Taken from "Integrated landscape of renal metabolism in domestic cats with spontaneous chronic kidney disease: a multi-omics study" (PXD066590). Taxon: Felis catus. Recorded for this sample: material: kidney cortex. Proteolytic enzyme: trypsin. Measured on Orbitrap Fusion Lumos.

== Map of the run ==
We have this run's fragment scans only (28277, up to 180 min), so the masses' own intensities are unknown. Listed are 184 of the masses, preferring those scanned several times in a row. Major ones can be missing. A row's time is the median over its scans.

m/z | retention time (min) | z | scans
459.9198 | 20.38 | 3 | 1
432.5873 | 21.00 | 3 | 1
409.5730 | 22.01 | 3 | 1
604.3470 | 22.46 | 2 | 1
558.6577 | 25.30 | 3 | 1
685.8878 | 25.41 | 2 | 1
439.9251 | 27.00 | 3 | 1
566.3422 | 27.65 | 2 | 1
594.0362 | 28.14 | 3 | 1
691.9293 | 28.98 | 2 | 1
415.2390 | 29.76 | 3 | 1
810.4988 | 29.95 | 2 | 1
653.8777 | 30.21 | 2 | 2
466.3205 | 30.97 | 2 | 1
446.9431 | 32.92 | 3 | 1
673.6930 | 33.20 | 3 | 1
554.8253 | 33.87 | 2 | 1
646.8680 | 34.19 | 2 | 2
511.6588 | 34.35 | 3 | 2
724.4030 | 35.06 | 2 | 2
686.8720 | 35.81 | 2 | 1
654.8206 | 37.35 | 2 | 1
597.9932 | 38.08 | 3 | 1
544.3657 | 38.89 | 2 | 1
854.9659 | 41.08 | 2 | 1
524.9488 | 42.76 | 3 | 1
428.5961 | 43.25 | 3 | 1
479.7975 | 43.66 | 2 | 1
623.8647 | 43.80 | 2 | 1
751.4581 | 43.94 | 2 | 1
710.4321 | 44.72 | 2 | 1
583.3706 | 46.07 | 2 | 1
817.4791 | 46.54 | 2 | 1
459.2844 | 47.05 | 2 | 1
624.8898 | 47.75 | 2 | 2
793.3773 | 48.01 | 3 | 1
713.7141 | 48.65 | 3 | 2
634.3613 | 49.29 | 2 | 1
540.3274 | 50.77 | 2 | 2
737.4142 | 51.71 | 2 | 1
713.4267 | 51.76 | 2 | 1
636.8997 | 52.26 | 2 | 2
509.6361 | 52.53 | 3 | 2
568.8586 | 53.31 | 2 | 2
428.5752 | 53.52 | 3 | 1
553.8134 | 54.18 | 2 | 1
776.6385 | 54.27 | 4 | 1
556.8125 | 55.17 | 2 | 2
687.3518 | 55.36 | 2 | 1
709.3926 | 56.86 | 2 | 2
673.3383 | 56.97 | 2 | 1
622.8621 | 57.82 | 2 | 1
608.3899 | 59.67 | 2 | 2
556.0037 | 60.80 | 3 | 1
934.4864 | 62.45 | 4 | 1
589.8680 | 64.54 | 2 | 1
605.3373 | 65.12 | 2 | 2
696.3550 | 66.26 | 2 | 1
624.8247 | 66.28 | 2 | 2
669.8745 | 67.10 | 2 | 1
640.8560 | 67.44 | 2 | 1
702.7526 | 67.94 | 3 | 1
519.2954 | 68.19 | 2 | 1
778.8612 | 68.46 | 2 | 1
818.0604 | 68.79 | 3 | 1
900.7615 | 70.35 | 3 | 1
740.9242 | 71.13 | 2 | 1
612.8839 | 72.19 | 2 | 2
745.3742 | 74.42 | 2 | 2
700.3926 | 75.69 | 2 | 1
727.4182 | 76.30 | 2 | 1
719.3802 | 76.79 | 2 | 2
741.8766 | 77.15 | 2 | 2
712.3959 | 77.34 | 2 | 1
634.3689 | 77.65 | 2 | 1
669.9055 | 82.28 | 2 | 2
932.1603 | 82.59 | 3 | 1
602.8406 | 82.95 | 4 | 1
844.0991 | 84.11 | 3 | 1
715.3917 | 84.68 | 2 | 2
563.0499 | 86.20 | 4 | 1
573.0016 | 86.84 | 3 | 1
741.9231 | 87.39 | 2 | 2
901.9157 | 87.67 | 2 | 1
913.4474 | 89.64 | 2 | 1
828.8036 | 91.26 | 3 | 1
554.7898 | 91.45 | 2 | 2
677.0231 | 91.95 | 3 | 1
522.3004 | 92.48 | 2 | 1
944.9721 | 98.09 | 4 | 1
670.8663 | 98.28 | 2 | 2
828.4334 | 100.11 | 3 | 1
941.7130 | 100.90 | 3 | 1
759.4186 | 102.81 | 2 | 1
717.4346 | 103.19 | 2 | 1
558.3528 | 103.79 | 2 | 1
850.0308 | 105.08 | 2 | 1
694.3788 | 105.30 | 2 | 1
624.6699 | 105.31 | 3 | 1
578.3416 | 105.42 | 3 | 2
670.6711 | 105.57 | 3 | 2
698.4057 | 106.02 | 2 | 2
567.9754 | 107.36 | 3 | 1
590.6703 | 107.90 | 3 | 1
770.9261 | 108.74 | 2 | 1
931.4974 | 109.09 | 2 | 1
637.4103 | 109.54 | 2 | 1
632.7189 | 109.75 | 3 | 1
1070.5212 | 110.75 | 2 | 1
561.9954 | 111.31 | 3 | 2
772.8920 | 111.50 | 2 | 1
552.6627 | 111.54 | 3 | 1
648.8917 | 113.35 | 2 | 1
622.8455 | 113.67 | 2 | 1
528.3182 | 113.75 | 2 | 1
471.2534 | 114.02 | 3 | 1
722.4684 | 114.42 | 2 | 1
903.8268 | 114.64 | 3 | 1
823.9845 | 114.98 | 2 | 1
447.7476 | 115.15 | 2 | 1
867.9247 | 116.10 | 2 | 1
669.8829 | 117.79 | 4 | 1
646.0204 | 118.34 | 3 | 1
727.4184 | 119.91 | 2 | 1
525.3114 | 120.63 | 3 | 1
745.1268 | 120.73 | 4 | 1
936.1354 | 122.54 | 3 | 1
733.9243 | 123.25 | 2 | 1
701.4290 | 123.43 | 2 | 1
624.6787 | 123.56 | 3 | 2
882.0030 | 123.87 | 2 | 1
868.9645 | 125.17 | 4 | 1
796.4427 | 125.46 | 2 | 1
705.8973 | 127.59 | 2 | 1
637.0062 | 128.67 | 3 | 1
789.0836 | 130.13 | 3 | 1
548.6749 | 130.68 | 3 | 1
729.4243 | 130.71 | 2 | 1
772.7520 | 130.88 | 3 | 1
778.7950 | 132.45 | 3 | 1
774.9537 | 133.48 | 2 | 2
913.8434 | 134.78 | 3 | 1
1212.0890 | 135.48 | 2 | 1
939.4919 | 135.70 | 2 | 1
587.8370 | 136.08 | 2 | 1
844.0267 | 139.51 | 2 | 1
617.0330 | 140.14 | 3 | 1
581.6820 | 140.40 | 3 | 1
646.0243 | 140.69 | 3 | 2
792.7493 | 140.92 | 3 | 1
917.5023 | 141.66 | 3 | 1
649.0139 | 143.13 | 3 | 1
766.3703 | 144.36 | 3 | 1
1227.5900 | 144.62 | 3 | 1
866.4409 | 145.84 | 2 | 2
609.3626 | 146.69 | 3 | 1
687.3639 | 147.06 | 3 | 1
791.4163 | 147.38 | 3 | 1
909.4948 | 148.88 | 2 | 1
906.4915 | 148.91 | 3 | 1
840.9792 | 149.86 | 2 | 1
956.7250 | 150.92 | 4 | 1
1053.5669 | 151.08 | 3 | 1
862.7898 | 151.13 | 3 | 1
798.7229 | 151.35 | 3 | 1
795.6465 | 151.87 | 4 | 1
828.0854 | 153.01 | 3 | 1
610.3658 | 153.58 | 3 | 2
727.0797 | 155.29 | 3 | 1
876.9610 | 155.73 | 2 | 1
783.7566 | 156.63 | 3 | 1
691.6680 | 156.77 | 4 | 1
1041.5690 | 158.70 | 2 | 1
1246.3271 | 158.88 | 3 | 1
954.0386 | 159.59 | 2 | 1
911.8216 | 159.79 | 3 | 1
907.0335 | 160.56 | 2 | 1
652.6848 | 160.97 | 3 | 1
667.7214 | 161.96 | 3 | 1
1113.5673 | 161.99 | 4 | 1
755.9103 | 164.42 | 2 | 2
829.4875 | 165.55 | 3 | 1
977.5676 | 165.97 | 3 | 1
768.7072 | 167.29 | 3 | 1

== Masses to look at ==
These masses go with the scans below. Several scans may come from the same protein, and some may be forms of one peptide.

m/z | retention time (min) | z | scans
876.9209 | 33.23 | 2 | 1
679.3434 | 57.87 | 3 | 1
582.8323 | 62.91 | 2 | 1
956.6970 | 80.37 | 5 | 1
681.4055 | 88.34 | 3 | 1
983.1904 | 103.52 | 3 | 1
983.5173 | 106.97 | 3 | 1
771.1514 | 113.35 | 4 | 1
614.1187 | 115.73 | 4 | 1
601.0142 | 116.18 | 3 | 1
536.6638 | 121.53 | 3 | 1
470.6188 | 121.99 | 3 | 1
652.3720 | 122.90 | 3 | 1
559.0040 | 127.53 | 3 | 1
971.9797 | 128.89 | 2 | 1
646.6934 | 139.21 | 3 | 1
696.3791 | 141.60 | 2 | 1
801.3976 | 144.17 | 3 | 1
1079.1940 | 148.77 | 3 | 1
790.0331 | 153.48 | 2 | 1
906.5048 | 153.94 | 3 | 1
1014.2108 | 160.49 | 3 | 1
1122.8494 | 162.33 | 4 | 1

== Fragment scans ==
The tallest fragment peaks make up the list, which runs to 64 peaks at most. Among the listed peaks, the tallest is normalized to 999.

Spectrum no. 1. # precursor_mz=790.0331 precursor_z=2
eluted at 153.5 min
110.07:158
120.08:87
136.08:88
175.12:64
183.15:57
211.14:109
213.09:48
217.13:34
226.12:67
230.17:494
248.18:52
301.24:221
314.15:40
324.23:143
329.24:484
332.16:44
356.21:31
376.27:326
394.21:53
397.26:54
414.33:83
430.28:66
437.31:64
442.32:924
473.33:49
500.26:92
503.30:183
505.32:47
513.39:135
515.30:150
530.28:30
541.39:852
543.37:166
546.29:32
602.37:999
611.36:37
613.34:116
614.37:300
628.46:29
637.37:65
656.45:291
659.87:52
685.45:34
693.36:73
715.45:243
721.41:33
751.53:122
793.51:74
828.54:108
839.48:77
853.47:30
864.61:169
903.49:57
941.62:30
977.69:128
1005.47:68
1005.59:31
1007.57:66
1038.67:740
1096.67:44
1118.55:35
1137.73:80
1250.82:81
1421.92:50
Fragment matches: 602.37 (y3), 442.32 (b2), 541.39 (b3), 1038.67 (y7), 230.17 (tag ion), 329.24 (b1), 376.27 (y1), 715.45 (y4), 301.24 (a1), 864.61 (b6), 324.23 (int(PLL)), 513.39 (a3), 977.69 (b7), 751.53 (b5), 211.14 (int(PL)), 828.54 (y5), 414.33 (a2), 1250.82 (y9), 1137.73 (y8), 437.31 (int(PLLL)), 183.15 (int(PL-CO)), 505.32 (y2), 941.62 (y6)
Sequence: (tmt)-VLVPLLLPEK(tmt), 0.99
Further peaks fit a co-eluting peptide: (tmt)-GLDVPQVSLIINYDLPNNR (3+), giving 175.12 (y1), 500.26 (y4), 515.30 (b3), 613.34 (y5), 614.37 (b4), 839.48 (b6), 1005.47 (y8), 1118.55 (y9)

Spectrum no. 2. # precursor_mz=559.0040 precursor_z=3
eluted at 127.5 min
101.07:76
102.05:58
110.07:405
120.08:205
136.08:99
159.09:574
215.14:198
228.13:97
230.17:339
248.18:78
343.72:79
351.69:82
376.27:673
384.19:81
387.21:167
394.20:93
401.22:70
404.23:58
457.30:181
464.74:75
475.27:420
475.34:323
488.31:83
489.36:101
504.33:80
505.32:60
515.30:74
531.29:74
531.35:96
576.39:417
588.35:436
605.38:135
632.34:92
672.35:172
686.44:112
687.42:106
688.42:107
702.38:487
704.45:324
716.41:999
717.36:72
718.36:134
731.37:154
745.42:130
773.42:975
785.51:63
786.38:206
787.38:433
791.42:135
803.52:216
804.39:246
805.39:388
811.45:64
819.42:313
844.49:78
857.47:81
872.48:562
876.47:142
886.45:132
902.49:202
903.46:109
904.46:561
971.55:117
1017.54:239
Fragment matches: 773.42 (b5), 376.27 (y1), 872.48 (b6), 702.38 (b4), 576.39 (y3), 230.17 (tag ion), 704.45 (y4), 475.34 (y2), 803.52 (y5), 457.30 (b2), 745.42 (a5), 971.55 (b7), 686.44 (y4-H2O), 687.42 (y4-NH3), 343.72 (y4-H2O^2), 844.49 (a6), 101.07 (Imm-Q), 785.51 (y5-H2O)
Sequence: (tmt)-NLMNAVVQTVK(tmt), 0.99

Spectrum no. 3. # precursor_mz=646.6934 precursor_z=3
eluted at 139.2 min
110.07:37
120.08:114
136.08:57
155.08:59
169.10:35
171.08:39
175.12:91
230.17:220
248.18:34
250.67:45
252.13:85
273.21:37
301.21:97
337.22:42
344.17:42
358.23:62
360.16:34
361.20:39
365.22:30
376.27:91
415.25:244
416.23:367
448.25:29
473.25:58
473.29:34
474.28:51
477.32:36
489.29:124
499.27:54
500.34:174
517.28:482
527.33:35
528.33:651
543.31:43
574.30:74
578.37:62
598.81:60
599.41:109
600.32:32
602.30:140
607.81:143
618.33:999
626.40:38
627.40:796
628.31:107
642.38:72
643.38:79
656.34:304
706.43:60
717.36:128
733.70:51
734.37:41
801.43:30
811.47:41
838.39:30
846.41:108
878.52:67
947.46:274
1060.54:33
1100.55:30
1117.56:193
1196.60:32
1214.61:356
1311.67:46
Fragment matches: 627.40 (b4), 528.33 (b3), 1214.61 (y10), 656.34 (y11^2), 947.46 (y7), 415.25 (b2), 230.17 (tag ion), 1117.56 (y9), 500.34 (a3), 607.81 (y10^2), 717.36 (y5), 599.41 (a4), 846.41 (y6), 175.12 (y1), 252.13 (int(PPG)), 878.52 (b7), 358.23 (b1), 598.81 (y10-H2O^2), 155.08 (int(PG)), 474.28 (y3), 1311.67 (y11), 344.17 (y2-NH3), 361.20 (y2), 1060.54 (y8), 1196.60 (y10-H2O), 365.22 (int(PPGL))
Sequence: (tmt)-QGIVPPGLTENELWR, 0.99

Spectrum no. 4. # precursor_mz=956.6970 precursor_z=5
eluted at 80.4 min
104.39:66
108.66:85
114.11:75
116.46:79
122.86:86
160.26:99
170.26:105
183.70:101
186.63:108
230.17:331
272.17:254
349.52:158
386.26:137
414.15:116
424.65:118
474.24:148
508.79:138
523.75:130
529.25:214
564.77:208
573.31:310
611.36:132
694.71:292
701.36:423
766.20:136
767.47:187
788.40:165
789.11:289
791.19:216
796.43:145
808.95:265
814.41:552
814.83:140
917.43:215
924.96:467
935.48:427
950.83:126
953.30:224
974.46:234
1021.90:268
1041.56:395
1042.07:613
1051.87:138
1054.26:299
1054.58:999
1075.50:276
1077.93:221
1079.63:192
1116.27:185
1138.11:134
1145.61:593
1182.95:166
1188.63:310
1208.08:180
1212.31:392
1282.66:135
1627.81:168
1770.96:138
Fragment matches: 1054.58 (y23^3+i), 1042.07 (y15^2+i), 1145.61 (y7), 814.41 (y13^2), 701.36 (b4), 1041.56 (y15^2), 1212.31 (b30^3), 230.17 (tag ion), 573.31 (b3), 1054.26 (y23^3), 694.71 (y15^3), 789.11 (y18^3), 1075.50 (b8), 1021.90 (y22^3), 272.17 (y2), 974.46 (b7), 953.30 (precursor-NH3^5), 1077.93 (y24^3), 917.43 (b6), 1116.27 (b26^3), 1208.08 (b19^2), 1627.81 (y13), 788.40 (b5), 474.24 (b2), 508.79 (y6^2)
Sequence: (tmt)-DEVQSEGTAAESDAPPK(tmt)EDGLLPK(tmt)PPSSGGEEEEK(tmt)PR, 0.90

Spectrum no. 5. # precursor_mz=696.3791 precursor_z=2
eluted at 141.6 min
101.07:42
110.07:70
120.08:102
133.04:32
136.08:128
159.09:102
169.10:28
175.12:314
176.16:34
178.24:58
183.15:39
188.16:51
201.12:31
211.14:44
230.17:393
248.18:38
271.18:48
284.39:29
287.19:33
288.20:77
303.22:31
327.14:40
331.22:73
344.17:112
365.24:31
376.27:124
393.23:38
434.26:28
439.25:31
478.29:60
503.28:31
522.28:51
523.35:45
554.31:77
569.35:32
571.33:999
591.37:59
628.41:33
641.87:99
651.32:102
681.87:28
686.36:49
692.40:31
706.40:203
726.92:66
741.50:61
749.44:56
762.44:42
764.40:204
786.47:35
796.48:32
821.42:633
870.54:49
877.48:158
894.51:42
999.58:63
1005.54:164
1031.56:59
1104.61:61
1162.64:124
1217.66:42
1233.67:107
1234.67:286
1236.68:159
Fragment matches: 571.33 (y4), 821.42 (b5), 230.17 (tag ion), 175.12 (y1), 706.40 (b4), 344.17 (y2-NH3), 159.09 (Imm-W), 120.08 (Imm-F), 554.31 (y4-NH3), 331.22 (b1), 478.29 (b2), 1031.56 (b7), 591.37 (b3), 686.36 (y5), 211.14 (int(PI)), 183.15 (int(PI-CO)), 303.22 (a1)
Sequence: (tmt)-TFLDDPIWR, 0.99

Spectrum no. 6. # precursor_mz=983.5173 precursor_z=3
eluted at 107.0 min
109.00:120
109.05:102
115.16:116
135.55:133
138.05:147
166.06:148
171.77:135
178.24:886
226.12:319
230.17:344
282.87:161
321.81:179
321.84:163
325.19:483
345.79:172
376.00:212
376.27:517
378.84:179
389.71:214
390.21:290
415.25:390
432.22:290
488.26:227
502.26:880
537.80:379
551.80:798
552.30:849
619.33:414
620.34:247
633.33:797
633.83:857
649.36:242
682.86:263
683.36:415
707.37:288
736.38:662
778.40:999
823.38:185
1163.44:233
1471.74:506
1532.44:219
Fragment matches: 778.40 (b5), 502.26 (b7^2), 633.83 (b9^2+i), 552.30 (b8^2+i), 551.80 (b8^2), 633.33 (b9^2), 736.38 (y11^2), 376.27 (y1), 1471.74 (y11), 325.19 (b4^2), 683.36 (b10^2+i), 415.25 (b2), 230.17 (tag ion), 226.12 (int(QP)), 707.37 (y4), 682.86 (b10^2), 620.34 (y3), 649.36 (b4), 389.71 (b5^2)
Sequence: (tmt)-GQPHEPQVYVLPPAQEELSEN(deam)K(tmt), 0.98

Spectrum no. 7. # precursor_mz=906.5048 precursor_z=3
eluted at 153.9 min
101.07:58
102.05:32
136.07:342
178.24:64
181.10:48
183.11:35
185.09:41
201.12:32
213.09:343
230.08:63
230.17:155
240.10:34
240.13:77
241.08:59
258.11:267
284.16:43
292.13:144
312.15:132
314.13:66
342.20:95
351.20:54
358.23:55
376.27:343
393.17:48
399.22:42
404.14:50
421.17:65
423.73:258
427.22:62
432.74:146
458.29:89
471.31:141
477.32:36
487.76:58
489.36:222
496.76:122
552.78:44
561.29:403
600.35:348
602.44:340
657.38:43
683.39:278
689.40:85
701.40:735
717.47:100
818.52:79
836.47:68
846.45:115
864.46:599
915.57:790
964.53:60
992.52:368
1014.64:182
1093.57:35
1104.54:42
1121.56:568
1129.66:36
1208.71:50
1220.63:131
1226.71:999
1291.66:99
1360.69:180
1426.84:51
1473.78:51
Fragment matches: 1226.71 (y9), 915.57 (y6), 701.40 (b5), 864.46 (b6), 1121.56 (b8), 992.52 (b7), 600.35 (b4), 376.27 (y1), 213.09 (int(PD)), 136.07 (Imm-Y), 602.44 (y3), 683.39 (b5-H2O), 258.11 (int(QE)), 489.36 (y2), 1014.64 (y7), 1360.69 (b11-H2O), 230.17 (tag ion), 292.13 (int(YQ)), 471.31 (b3), 312.15 (int(PDV)), 1220.63 (b9), 846.45 (b6-H2O), 717.47 (y4), 1291.66 (b10), 342.20 (int(DLL)), 458.29 (y6^2), 818.52 (y5), 836.47 (a6), 314.13 (int(PTD)), 421.17 (int(YQE)), 427.22 (int(PTDL)), 964.53 (a7), 101.07 (Imm-Q), 358.23 (b2), 1473.78 (b12-H2O), 1426.84 (y11), 1208.71 (y9-H2O), 393.17 (int(TYQ)), 1104.54 (b8-NH3), 185.09 (int(PD-CO)), 1129.66 (y8), 183.11 (int(SL-H2O)), 1093.57 (a8), 240.10 (int(QE-H2O)), 102.05 (Imm-E), 201.12 (int(SL))
Sequence: (tmt)-GAIETYQEVASLPDVPTDLLK(tmt), 0.99

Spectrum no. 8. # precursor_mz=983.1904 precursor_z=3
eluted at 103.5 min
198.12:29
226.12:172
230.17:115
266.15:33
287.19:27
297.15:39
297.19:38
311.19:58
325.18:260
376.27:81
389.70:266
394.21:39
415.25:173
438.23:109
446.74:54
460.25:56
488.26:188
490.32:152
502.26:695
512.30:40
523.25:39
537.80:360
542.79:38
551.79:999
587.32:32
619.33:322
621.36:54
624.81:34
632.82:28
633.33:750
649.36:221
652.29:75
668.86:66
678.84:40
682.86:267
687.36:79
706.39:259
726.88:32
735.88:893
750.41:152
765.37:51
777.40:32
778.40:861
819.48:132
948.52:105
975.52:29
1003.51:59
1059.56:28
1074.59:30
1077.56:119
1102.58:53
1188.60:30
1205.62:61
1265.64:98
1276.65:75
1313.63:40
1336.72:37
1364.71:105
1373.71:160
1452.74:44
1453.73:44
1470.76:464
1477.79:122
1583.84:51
Compared with scan 6, the neutral mass is about 0.98 Da lighter. The peaks in common include that scan's b4^2, b5, b5^2, b7^2, b8^2, b9^2, b10^2 and y1. Shifted by that mass, divided by the ion's charge: that scan's y4 to 706.39, y11 to 1470.76, y11^2 to 735.88.
Fragment matches: 551.79 (b8^2), 735.88 (y11^2), 778.40 (b5), 633.33 (b9^2), 502.26 (b7^2), 1470.76 (y11), 682.86 (b10^2), 389.70 (b5^2), 325.18 (b4^2), 706.39 (y4), 649.36 (b4), 415.25 (b2), 226.12 (int(QP)), 1373.71 (y10), 490.32 (y2), 750.41 (a5), 819.48 (y5), 1477.79 (b11), 1077.56 (y7), 230.17 (tag ion), 438.23 (b6^2), 948.52 (y6), 1364.71 (b10), 1265.64 (b9), 376.27 (y1), 687.36 (y10^2), 652.29 (int(PPAQEE)), 1276.65 (y9), 1205.62 (y8), 1003.51 (b7), 621.36 (a4), 1102.58 (b8), 1583.84 (y12), 1453.73 (y11-NH3), 1452.74 (y11-H2O), 512.30 (b3), 678.84 (y10-NH3^2), 394.21 (int(PPAQ)), 523.25 (int(PPAQE)), 297.15 (int(PAQ)), 542.79 (b8-H2O^2), 1336.72 (a10), 624.81 (b9-NH3^2), 266.15 (int(PPA)), 726.88 (y11-H2O^2), 587.32 (int(PQVYV)), 1188.60 (y8-NH3), 1074.59 (a8), 198.12 (int(QP-CO)), 975.52 (a7), 1059.56 (y7-H2O), 287.19 (b1)
Sequence: (tmt)-GQPHEPQVYVLPPAQEELSENK(tmt), 0.99

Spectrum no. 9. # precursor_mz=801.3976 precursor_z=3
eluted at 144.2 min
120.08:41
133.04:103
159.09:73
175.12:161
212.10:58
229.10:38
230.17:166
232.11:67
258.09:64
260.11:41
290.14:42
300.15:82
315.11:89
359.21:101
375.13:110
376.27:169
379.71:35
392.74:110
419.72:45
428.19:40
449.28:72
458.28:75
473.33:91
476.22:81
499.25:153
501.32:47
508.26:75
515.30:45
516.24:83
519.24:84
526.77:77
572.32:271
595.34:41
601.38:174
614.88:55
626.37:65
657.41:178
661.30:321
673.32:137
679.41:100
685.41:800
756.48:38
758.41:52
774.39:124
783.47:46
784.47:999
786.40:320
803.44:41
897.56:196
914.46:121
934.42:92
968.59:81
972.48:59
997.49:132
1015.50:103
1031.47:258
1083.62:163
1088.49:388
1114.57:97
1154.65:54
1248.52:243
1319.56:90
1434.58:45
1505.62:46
Fragment matches: 784.47 (b6), 685.41 (b5), 1088.49 (y9), 661.30 (y5), 572.32 (b4), 1031.47 (y8), 1248.52 (y10), 897.56 (b7), 657.41 (a5), 230.17 (tag ion), 1083.62 (b9), 175.12 (y1), 774.39 (y6), 133.04 (Imm-C(cam)), 359.21 (b1), 934.42 (y7), 1319.56 (y11), 315.11 (int(C(cam)GP)), 516.24 (y8^2), 300.15 (int(LAN(deam))), 476.22 (y3), 968.59 (b8), 458.28 (b2), 159.09 (Imm-W), 258.09 (int(PC(cam))), 1154.65 (b10), 1505.62 (y13), 1434.58 (y12), 515.30 (b3), 290.14 (y2), 428.19 (int(GPC(cam)I)), 756.48 (a6)
Sequence: (tmt)-EVGGIVLAN(deam)AC(cam)GPC(cam)IGQWDR, 0.99

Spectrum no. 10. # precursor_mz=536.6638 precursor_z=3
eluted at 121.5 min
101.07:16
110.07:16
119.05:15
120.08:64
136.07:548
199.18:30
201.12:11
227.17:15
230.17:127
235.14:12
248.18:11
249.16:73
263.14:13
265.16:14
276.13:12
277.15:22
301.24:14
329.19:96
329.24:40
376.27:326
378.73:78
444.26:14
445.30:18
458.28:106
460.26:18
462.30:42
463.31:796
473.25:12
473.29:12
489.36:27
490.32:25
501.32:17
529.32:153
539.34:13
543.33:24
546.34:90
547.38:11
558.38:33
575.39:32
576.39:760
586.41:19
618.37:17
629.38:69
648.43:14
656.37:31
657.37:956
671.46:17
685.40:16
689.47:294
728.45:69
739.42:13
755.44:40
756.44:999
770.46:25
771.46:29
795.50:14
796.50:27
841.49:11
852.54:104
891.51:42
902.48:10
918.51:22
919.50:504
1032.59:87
Fragment matches: 756.44 (b5), 657.37 (b4), 463.31 (y2), 576.39 (y3), 136.07 (Imm-Y), 919.50 (b6), 376.27 (y1), 689.47 (y4), 529.32 (b3), 230.17 (tag ion), 458.28 (b2), 852.54 (y5), 1032.59 (b7), 249.16 (int(YI-CO)), 728.45 (a5), 629.38 (a4), 891.51 (a6), 329.24 (b1), 558.38 (y3-H2O), 199.18 (int(IL-CO)), 277.15 (int(YI)), 445.30 (y2-H2O), 671.46 (y4-H2O), 501.32 (a3), 101.07 (Imm-Q), 227.17 (int(IL)), 301.24 (a1), 739.42 (b5-NH3), 263.14 (int(VY)), 235.14 (int(VY-CO)), 201.12 (int(LS)), 902.48 (b6-NH3)
Sequence: (tmt)-VEAQVYILSK(tmt), 0.99

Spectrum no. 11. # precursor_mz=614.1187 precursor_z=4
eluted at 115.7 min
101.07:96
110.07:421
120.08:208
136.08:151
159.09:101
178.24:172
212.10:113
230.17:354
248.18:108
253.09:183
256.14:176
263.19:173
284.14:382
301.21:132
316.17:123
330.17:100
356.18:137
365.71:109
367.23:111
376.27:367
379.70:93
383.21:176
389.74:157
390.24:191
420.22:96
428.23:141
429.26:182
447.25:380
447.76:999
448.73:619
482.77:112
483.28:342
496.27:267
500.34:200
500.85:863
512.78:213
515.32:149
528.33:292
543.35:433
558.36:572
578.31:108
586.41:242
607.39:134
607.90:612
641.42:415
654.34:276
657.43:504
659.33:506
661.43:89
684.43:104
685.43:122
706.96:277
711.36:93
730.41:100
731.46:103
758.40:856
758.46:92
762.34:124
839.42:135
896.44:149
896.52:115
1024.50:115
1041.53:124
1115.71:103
Fragment matches: 500.85 (y5^2), 758.40 (b4), 607.90 (y7^2), 558.36 (y6^2), 659.33 (b3), 657.43 (y8^2), 110.07 (Imm-H), 284.14 (int(PW)), 376.27 (y1), 230.17 (tag ion), 706.96 (y9^2), 496.27 (b2), 586.41 (y3), 256.14 (int(PW-CO)), 383.21 (int(VPW)), 136.08 (Imm-Y), 428.23 (b5^2), 1041.53 (b6), 367.23 (b1), 1115.71 (y6), 159.09 (Imm-W), 330.17 (b3^2), 730.41 (a4), 379.70 (b4^2)
Sequence: (tmt)-HEYVPWVVVN(deam)GK(tmt)PLK(tmt), 0.99

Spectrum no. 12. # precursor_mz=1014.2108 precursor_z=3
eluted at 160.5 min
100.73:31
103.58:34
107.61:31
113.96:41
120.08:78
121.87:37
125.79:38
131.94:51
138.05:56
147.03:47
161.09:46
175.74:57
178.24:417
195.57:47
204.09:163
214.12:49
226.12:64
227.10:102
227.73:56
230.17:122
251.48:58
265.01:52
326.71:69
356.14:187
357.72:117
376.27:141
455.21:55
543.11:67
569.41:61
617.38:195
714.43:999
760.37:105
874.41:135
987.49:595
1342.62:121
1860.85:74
Fragment matches: 714.43 (y5), 987.49 (b8), 617.38 (y4), 356.14 (int(PEE)), 376.27 (y1), 874.41 (b7), 230.17 (tag ion), 1342.62 (b11), 357.72 (y5^2), 760.37 (b5), 227.10 (int(PE)), 120.08 (Imm-F), 455.21 (int(PEEV))
Sequence: (tmt)-QEGTDGGLPEEVLFGNLDLLPPSGK(tmt), 0.90

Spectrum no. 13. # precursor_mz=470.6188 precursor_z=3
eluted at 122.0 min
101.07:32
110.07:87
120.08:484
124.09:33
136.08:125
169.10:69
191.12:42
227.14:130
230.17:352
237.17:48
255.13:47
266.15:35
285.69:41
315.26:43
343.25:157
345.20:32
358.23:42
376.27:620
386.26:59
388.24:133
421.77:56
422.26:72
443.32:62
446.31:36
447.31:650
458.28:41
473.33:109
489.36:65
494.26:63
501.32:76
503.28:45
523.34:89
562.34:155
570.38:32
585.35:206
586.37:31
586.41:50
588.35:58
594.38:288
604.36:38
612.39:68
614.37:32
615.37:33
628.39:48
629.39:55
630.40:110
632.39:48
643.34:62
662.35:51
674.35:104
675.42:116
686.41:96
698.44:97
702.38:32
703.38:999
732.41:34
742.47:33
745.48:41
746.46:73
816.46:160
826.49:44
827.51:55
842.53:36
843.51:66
Fragment matches: 703.38 (b5), 447.31 (y2), 376.27 (y1), 120.08 (Imm-F), 230.17 (tag ion), 594.38 (y3), 816.46 (b6), 388.24 (b2), 473.33 (a3), 501.32 (b3), 588.35 (b4)
Sequence: (tmt)-TGISDIFAK(tmt), 0.99

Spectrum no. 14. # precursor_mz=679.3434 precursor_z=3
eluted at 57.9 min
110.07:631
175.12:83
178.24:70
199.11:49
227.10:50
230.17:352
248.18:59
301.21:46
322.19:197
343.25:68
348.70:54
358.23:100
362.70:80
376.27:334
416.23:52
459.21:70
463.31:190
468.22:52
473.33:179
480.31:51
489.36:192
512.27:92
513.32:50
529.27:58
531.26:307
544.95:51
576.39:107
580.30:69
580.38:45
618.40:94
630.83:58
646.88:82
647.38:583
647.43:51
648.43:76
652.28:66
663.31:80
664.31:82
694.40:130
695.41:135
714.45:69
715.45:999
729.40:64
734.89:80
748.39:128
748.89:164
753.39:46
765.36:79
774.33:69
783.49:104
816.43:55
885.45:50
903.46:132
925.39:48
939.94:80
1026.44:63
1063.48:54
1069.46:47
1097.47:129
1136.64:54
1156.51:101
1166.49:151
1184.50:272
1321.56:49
Fragment matches: nothing assigned
Sequence: unassigned

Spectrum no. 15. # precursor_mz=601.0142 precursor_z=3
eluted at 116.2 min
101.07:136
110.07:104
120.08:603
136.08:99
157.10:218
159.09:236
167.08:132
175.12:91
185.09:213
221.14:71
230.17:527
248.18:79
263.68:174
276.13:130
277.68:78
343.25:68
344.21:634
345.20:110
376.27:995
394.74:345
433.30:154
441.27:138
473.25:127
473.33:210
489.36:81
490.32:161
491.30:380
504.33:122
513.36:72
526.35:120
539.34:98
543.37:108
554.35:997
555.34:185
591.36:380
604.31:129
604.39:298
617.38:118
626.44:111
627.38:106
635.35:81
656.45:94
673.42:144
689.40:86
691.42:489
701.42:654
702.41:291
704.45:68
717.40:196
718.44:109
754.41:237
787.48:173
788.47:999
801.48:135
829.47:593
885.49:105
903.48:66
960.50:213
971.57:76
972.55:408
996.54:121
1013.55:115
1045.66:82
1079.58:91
Fragment matches: nothing assigned
Sequence: no confident match

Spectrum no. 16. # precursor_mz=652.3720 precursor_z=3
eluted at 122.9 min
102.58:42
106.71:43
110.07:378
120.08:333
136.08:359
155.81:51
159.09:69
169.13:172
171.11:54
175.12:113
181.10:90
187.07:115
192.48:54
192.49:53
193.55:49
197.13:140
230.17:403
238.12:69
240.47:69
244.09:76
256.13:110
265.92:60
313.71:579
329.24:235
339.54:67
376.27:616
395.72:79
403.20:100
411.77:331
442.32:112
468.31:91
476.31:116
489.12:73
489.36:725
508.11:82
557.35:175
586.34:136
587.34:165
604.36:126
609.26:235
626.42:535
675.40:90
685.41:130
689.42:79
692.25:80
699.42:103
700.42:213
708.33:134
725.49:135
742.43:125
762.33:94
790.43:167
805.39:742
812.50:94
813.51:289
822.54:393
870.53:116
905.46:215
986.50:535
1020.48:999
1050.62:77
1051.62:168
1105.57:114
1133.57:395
Fragment matches: 1020.48 (b7), 489.36 (y2), 376.27 (y1), 313.71 (y3^2), 626.42 (y3), 230.17 (tag ion), 1133.57 (b8), 822.54 (y5), 110.07 (Imm-H), 120.08 (Imm-F), 411.77 (y5^2), 329.24 (b1), 905.46 (b6), 169.13 (int(PV-CO)), 790.43 (b5), 587.34 (b3-NH3), 197.13 (int(PV)), 725.49 (y4), 604.36 (b3), 476.31 (b2), 187.07 (int(AD)), 1105.57 (a8), 468.31 (y6^2), 675.40 (b4)
Sequence: (tmt)-VFQADN(deam)DLPVHLK(tmt), 0.99

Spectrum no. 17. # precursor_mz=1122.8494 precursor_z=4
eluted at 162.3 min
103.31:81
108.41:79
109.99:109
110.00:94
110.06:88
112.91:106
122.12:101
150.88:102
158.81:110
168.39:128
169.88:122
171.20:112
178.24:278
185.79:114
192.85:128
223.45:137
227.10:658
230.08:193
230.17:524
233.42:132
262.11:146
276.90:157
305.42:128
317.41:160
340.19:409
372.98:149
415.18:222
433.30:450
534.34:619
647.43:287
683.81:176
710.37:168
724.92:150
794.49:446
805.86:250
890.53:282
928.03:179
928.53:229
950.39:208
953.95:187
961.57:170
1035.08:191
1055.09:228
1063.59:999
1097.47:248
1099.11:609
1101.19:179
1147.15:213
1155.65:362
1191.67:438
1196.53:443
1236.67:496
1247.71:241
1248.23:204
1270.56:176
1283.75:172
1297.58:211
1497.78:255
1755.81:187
Fragment matches: 1063.59 (y15^2), 227.10 (int(PE)), 534.34 (y3), 1099.11 (y16^2), 230.17 (tag ion), 1236.67 (y9), 433.30 (y2), 794.49 (y5), 1196.53 (b11), 340.19 (int(PEI)), 1155.65 (y17^2), 647.43 (y4), 1497.78 (y11), 805.86 (b15^2), 1097.47 (b10), 1247.71 (y19^2), 928.53 (y12^2+i), 1055.09 (y15-NH3^2), 415.18 (int(TSPE)), 1147.15 (y17-NH3^2), 1297.58 (b12), 950.39 (b9), 230.08 (b2), 1035.08 (y14^2), 953.95 (b18-NH3^2), 928.03 (y12^2), 683.81 (b13-H2O^2)
Sequence: NDANPETHAFVTSPEIVTALAIAGTLK(tmt)FNPETDFLTGK(tmt), 0.90

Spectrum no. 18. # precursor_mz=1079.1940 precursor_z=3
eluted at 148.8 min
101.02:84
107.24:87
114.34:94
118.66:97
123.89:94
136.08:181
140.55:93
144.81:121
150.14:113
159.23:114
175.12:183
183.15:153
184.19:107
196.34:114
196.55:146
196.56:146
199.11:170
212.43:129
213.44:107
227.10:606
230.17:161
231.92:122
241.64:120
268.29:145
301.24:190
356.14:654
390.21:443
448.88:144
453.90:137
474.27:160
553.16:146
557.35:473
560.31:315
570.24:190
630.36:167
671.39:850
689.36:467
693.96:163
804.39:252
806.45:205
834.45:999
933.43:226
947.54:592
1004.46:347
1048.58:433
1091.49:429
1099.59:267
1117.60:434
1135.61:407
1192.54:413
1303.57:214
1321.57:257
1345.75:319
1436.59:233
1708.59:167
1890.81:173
Fragment matches: 834.45 (b5), 671.39 (b4), 356.14 (int(PEE)), 227.10 (int(PE)), 947.54 (b6), 557.35 (b3), 689.36 (y6), 390.21 (y3), 1117.60 (b8-H2O), 1048.58 (b7), 1091.49 (y10), 1192.54 (y11), 1135.61 (b8), 1004.46 (y9), 1345.75 (b10), 560.31 (y5), 1321.57 (y12), 804.39 (y7), 1436.59 (y13), 933.43 (y8), 1303.57 (y12-H2O), 806.45 (a5), 301.24 (a1), 570.24 (int(PEEVD)), 175.12 (y1), 136.08 (Imm-Y), 1890.81 (y17), 199.11 (int(PE-CO)), 230.17 (tag ion)
Sequence: (tmt)-VLDNYLTSPLPEEVDETSAEDEGISQR, 0.99

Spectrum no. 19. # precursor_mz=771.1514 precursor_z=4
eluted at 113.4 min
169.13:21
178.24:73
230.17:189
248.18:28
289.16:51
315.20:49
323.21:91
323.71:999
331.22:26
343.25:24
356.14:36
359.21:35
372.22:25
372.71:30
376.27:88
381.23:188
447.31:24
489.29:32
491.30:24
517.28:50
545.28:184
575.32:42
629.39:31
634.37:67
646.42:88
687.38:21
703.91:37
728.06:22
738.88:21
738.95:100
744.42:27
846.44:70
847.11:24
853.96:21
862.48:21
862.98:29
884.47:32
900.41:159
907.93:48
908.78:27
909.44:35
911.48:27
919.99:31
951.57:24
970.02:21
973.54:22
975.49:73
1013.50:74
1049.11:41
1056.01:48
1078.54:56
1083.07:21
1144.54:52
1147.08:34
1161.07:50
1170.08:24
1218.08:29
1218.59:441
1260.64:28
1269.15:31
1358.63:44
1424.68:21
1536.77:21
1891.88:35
Fragment matches: 323.71 (y3^2), 1218.59 (b19^2), 230.17 (tag ion), 381.23 (y4^2), 545.28 (b3), 900.41 (b6), 646.42 (y3), 376.27 (y1), 1013.50 (b7), 846.44 (y19^3), 634.37 (y9^2), 1144.54 (b8), 1161.07 (b18^2), 517.28 (a3), 315.20 (y3-NH3^2), 907.93 (b13^2), 1056.01 (b16^2), 1358.63 (b10), 575.32 (y12^3), 703.91 (y10-NH3^2), 356.14 (int(EPE)), 359.21 (b1), 629.39 (y3-NH3), 1269.15 (y19^2), 919.99 (y13^2), 372.71 (y4-NH3^2), 862.98 (y12^2+i), 1260.64 (y19-NH3^2), 911.48 (y13-NH3^2), 744.42 (y4-NH3), 331.22 (a1), 728.06 (y16^3), 853.96 (y12-NH3^2), 1083.07 (y16-NH3^2), 862.48 (y12^2)
Sequence: (tmt)-EGEPEELMVDNWRPAQPLN(deam)NRK(tmt), 0.99

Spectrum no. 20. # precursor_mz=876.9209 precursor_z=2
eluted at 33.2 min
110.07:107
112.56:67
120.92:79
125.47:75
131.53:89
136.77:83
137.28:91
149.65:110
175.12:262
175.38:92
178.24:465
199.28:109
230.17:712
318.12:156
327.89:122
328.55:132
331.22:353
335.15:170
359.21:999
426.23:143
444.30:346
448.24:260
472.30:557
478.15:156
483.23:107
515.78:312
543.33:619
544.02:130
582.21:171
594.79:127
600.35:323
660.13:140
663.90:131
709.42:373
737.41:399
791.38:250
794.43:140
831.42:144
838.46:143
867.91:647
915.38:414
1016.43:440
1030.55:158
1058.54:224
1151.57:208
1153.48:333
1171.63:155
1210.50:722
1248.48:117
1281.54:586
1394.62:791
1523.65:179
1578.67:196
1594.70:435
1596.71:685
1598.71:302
Fragment matches: 359.21 (b1), 1394.62 (y12), 1210.50 (y10), 230.17 (tag ion), 867.91 (precursor-H2O^2), 543.33 (b3), 1281.54 (y11), 472.30 (b2), 1016.43 (y8), 915.38 (y7), 737.41 (b5), 709.42 (a5), 331.22 (a1), 444.30 (a2), 1153.48 (y9), 600.35 (b4), 175.12 (y1), 448.24 (b7^2), 1058.54 (b8), 582.21 (y4), 335.15 (y2), 1030.55 (a8), 478.15 (y3-NH3), 318.12 (y2-NH3), 1171.63 (b9), 838.46 (b6), 110.07 (Imm-H)
Sequence: (tmt)-ELAGHTGYLSC(cam)C(cam)R, 0.99

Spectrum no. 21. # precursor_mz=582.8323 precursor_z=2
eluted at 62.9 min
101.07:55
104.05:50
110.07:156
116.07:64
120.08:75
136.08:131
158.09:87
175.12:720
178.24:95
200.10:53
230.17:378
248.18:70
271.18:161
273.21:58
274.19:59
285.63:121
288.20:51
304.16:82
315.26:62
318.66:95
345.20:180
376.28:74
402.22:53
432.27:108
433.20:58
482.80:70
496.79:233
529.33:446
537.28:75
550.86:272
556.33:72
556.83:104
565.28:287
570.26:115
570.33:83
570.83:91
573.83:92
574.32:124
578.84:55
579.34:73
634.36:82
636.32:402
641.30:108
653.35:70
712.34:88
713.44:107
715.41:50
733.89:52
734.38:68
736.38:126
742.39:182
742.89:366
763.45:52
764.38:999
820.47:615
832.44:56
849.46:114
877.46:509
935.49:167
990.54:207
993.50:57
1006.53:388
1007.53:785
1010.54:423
Fragment matches: 764.38 (b5), 175.12 (y1), 820.47 (y7), 877.46 (b6), 636.32 (b4), 230.17 (tag ion), 565.28 (b3), 990.54 (b7), 345.20 (b1), 271.18 (y2-NH3), 136.08 (Imm-Y), 736.38 (a5), 574.32 (precursor-NH3^2), 849.46 (a6), 573.83 (precursor-H2O^2), 158.09 (y1-NH3), 537.28 (a3), 101.07 (Imm-Q), 200.10 (int(AQ)), 402.22 (b2), 763.45 (y6), 288.20 (y2)
Sequence: (tmt)-DGYAQILR, 0.99

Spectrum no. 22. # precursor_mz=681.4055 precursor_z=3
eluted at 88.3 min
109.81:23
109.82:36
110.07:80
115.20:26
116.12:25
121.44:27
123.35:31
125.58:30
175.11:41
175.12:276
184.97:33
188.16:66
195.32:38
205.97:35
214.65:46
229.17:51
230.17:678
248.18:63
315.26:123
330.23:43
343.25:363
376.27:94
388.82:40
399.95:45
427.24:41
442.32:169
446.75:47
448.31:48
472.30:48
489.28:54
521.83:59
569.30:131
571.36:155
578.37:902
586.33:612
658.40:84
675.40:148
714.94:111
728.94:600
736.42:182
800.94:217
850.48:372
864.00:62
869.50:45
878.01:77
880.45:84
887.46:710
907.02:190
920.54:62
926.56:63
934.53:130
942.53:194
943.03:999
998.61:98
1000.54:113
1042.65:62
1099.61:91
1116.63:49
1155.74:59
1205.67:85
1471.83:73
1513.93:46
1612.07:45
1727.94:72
Fragment matches: 578.37 (y9^2), 887.46 (b7), 230.17 (tag ion), 586.33 (y6), 728.94 (b10^2), 850.48 (y15^2), 343.25 (b1), 175.12 (y1), 800.94 (y14^2), 736.42 (y13^2), 442.32 (b2), 571.36 (b3), 675.40 (precursor-H2O^3), 569.30 (y6-NH3), 315.26 (a1), 1000.54 (b8), 1099.61 (b9), 658.40 (b4), 878.01 (b14^2), 1471.83 (y13), 926.56 (y7-NH3), 1042.65 (y8), 1155.74 (y9), 521.83 (y8^2), 489.28 (y5), 472.30 (y7^2), 869.50 (b14-NH3^2)
Sequence: (tmt)-LVESGGDLVK(tmt)PGGSLR, 0.99

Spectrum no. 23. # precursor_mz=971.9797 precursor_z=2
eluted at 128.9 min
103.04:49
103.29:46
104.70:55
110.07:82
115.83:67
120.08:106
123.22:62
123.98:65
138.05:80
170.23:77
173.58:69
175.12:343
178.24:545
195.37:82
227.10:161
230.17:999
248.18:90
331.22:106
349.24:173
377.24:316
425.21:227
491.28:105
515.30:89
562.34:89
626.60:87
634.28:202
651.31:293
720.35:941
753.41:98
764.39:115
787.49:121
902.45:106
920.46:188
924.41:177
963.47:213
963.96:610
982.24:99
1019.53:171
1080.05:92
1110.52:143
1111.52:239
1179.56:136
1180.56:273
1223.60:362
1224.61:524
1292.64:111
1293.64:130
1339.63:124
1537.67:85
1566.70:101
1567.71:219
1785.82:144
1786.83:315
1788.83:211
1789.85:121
Fragment matches: 230.17 (tag ion), 720.35 (b4), 1224.61 (y10+i), 1223.60 (y10), 175.12 (y1), 377.24 (b1), 651.31 (y5), 425.21 (y3), 634.28 (y5-NH3), 920.46 (b6), 924.41 (y7), 349.24 (a1), 1019.53 (b7), 227.10 (int(PE)), 1110.52 (y9), 1179.56 (b8), 1293.64 (b9+i), 764.39 (y6), 1292.64 (b9), 120.08 (Imm-F), 902.45 (b6-H2O), 491.28 (b2), 1566.70 (y13)
Sequence: (tmt)-FNNDLSVC(cam)LPEYSR, 0.99

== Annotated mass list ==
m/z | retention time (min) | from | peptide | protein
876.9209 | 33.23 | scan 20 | (tmt)-ELAGHTGYLSC(cam)C(cam)R | GNB1
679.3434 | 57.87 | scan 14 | not assigned | -
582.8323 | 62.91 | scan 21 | (tmt)-DGYAQILR | ACO2
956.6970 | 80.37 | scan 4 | (tmt)-DEVQSEGTAAESDAPPK(tmt)EDGLLPK(tmt)PPSSGGEEEEK(tmt)PR | CCAR2
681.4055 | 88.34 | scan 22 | (tmt)-LVESGGDLVK(tmt)PGGSLR | Ig-like domain-containing protein (A0ABI7Y1J8)
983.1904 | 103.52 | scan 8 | (tmt)-GQPHEPQVYVLPPAQEELSENK(tmt) | Ig-like domain-containing protein (A0ABI7Y1J8)
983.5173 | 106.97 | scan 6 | (tmt)-GQPHEPQVYVLPPAQEELSEN(deam)K(tmt) | Ig-like domain-containing protein (A0ABI7Y1J8)
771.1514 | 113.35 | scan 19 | (tmt)-EGEPEELMVDNWRPAQPLN(deam)NRK(tmt) | CA2
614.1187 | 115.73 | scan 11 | (tmt)-HEYVPWVVVN(deam)GK(tmt)PLK(tmt) | IFI30
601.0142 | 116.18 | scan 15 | not assigned | -
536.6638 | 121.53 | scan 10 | (tmt)-VEAQVYILSK(tmt) | TUFM
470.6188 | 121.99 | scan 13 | (tmt)-TGISDIFAK(tmt) | NCL
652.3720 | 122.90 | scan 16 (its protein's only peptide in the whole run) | (tmt)-VFQADN(deam)DLPVHLK(tmt) | SAMD13 (rests on one peptide)
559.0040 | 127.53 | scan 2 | (tmt)-NLMNAVVQTVK(tmt) | CTNNA1
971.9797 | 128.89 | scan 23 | (tmt)-FNNDLSVC(cam)LPEYSR | KMO
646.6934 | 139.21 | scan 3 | (tmt)-QGIVPPGLTENELWR | SFXN1
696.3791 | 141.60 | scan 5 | (tmt)-TFLDDPIWR | CYFIP1
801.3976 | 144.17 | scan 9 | (tmt)-EVGGIVLAN(deam)AC(cam)GPC(cam)IGQWDR | ACO2
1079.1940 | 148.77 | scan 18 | (tmt)-VLDNYLTSPLPEEVDETSAEDEGISQR | CLIC1
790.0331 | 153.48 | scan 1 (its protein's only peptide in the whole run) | (tmt)-VLVPLLLPEK(tmt) | MPDU1 (rests on one peptide)
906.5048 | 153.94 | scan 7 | (tmt)-GAIETYQEVASLPDVPTDLLK(tmt) | ASPH
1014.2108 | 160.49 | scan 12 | (tmt)-QEGTDGGLPEEVLFGNLDLLPPSGK(tmt) | CCAR2
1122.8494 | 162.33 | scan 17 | NDANPETHAFVTSPEIVTALAIAGTLK(tmt)FNPETDFLTGK(tmt) | ACO2

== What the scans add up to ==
- Scans 4 and 12: 2 peptides of DBC1/CARP1 catalytically inactive NUDIX hydrolase domain-containing protein (CCAR2, A0ABI8A8M2). These scans cover residues 595-631 and 759-783 of its 918 residues.
- Scans 6, 8 and 22: 2 peptides of Ig-like domain-containing protein (A0ABI7Y1J8). These scans cover residues 23-38 and 363-384 of its 471 residues.
- Scans 9, 17 and 21: 3 peptides of Aconitate hydratase, mitochondrial (ACO2, A0ABI8ADN6). These scans cover residues 437-464 and 487-524 of its 788 residues.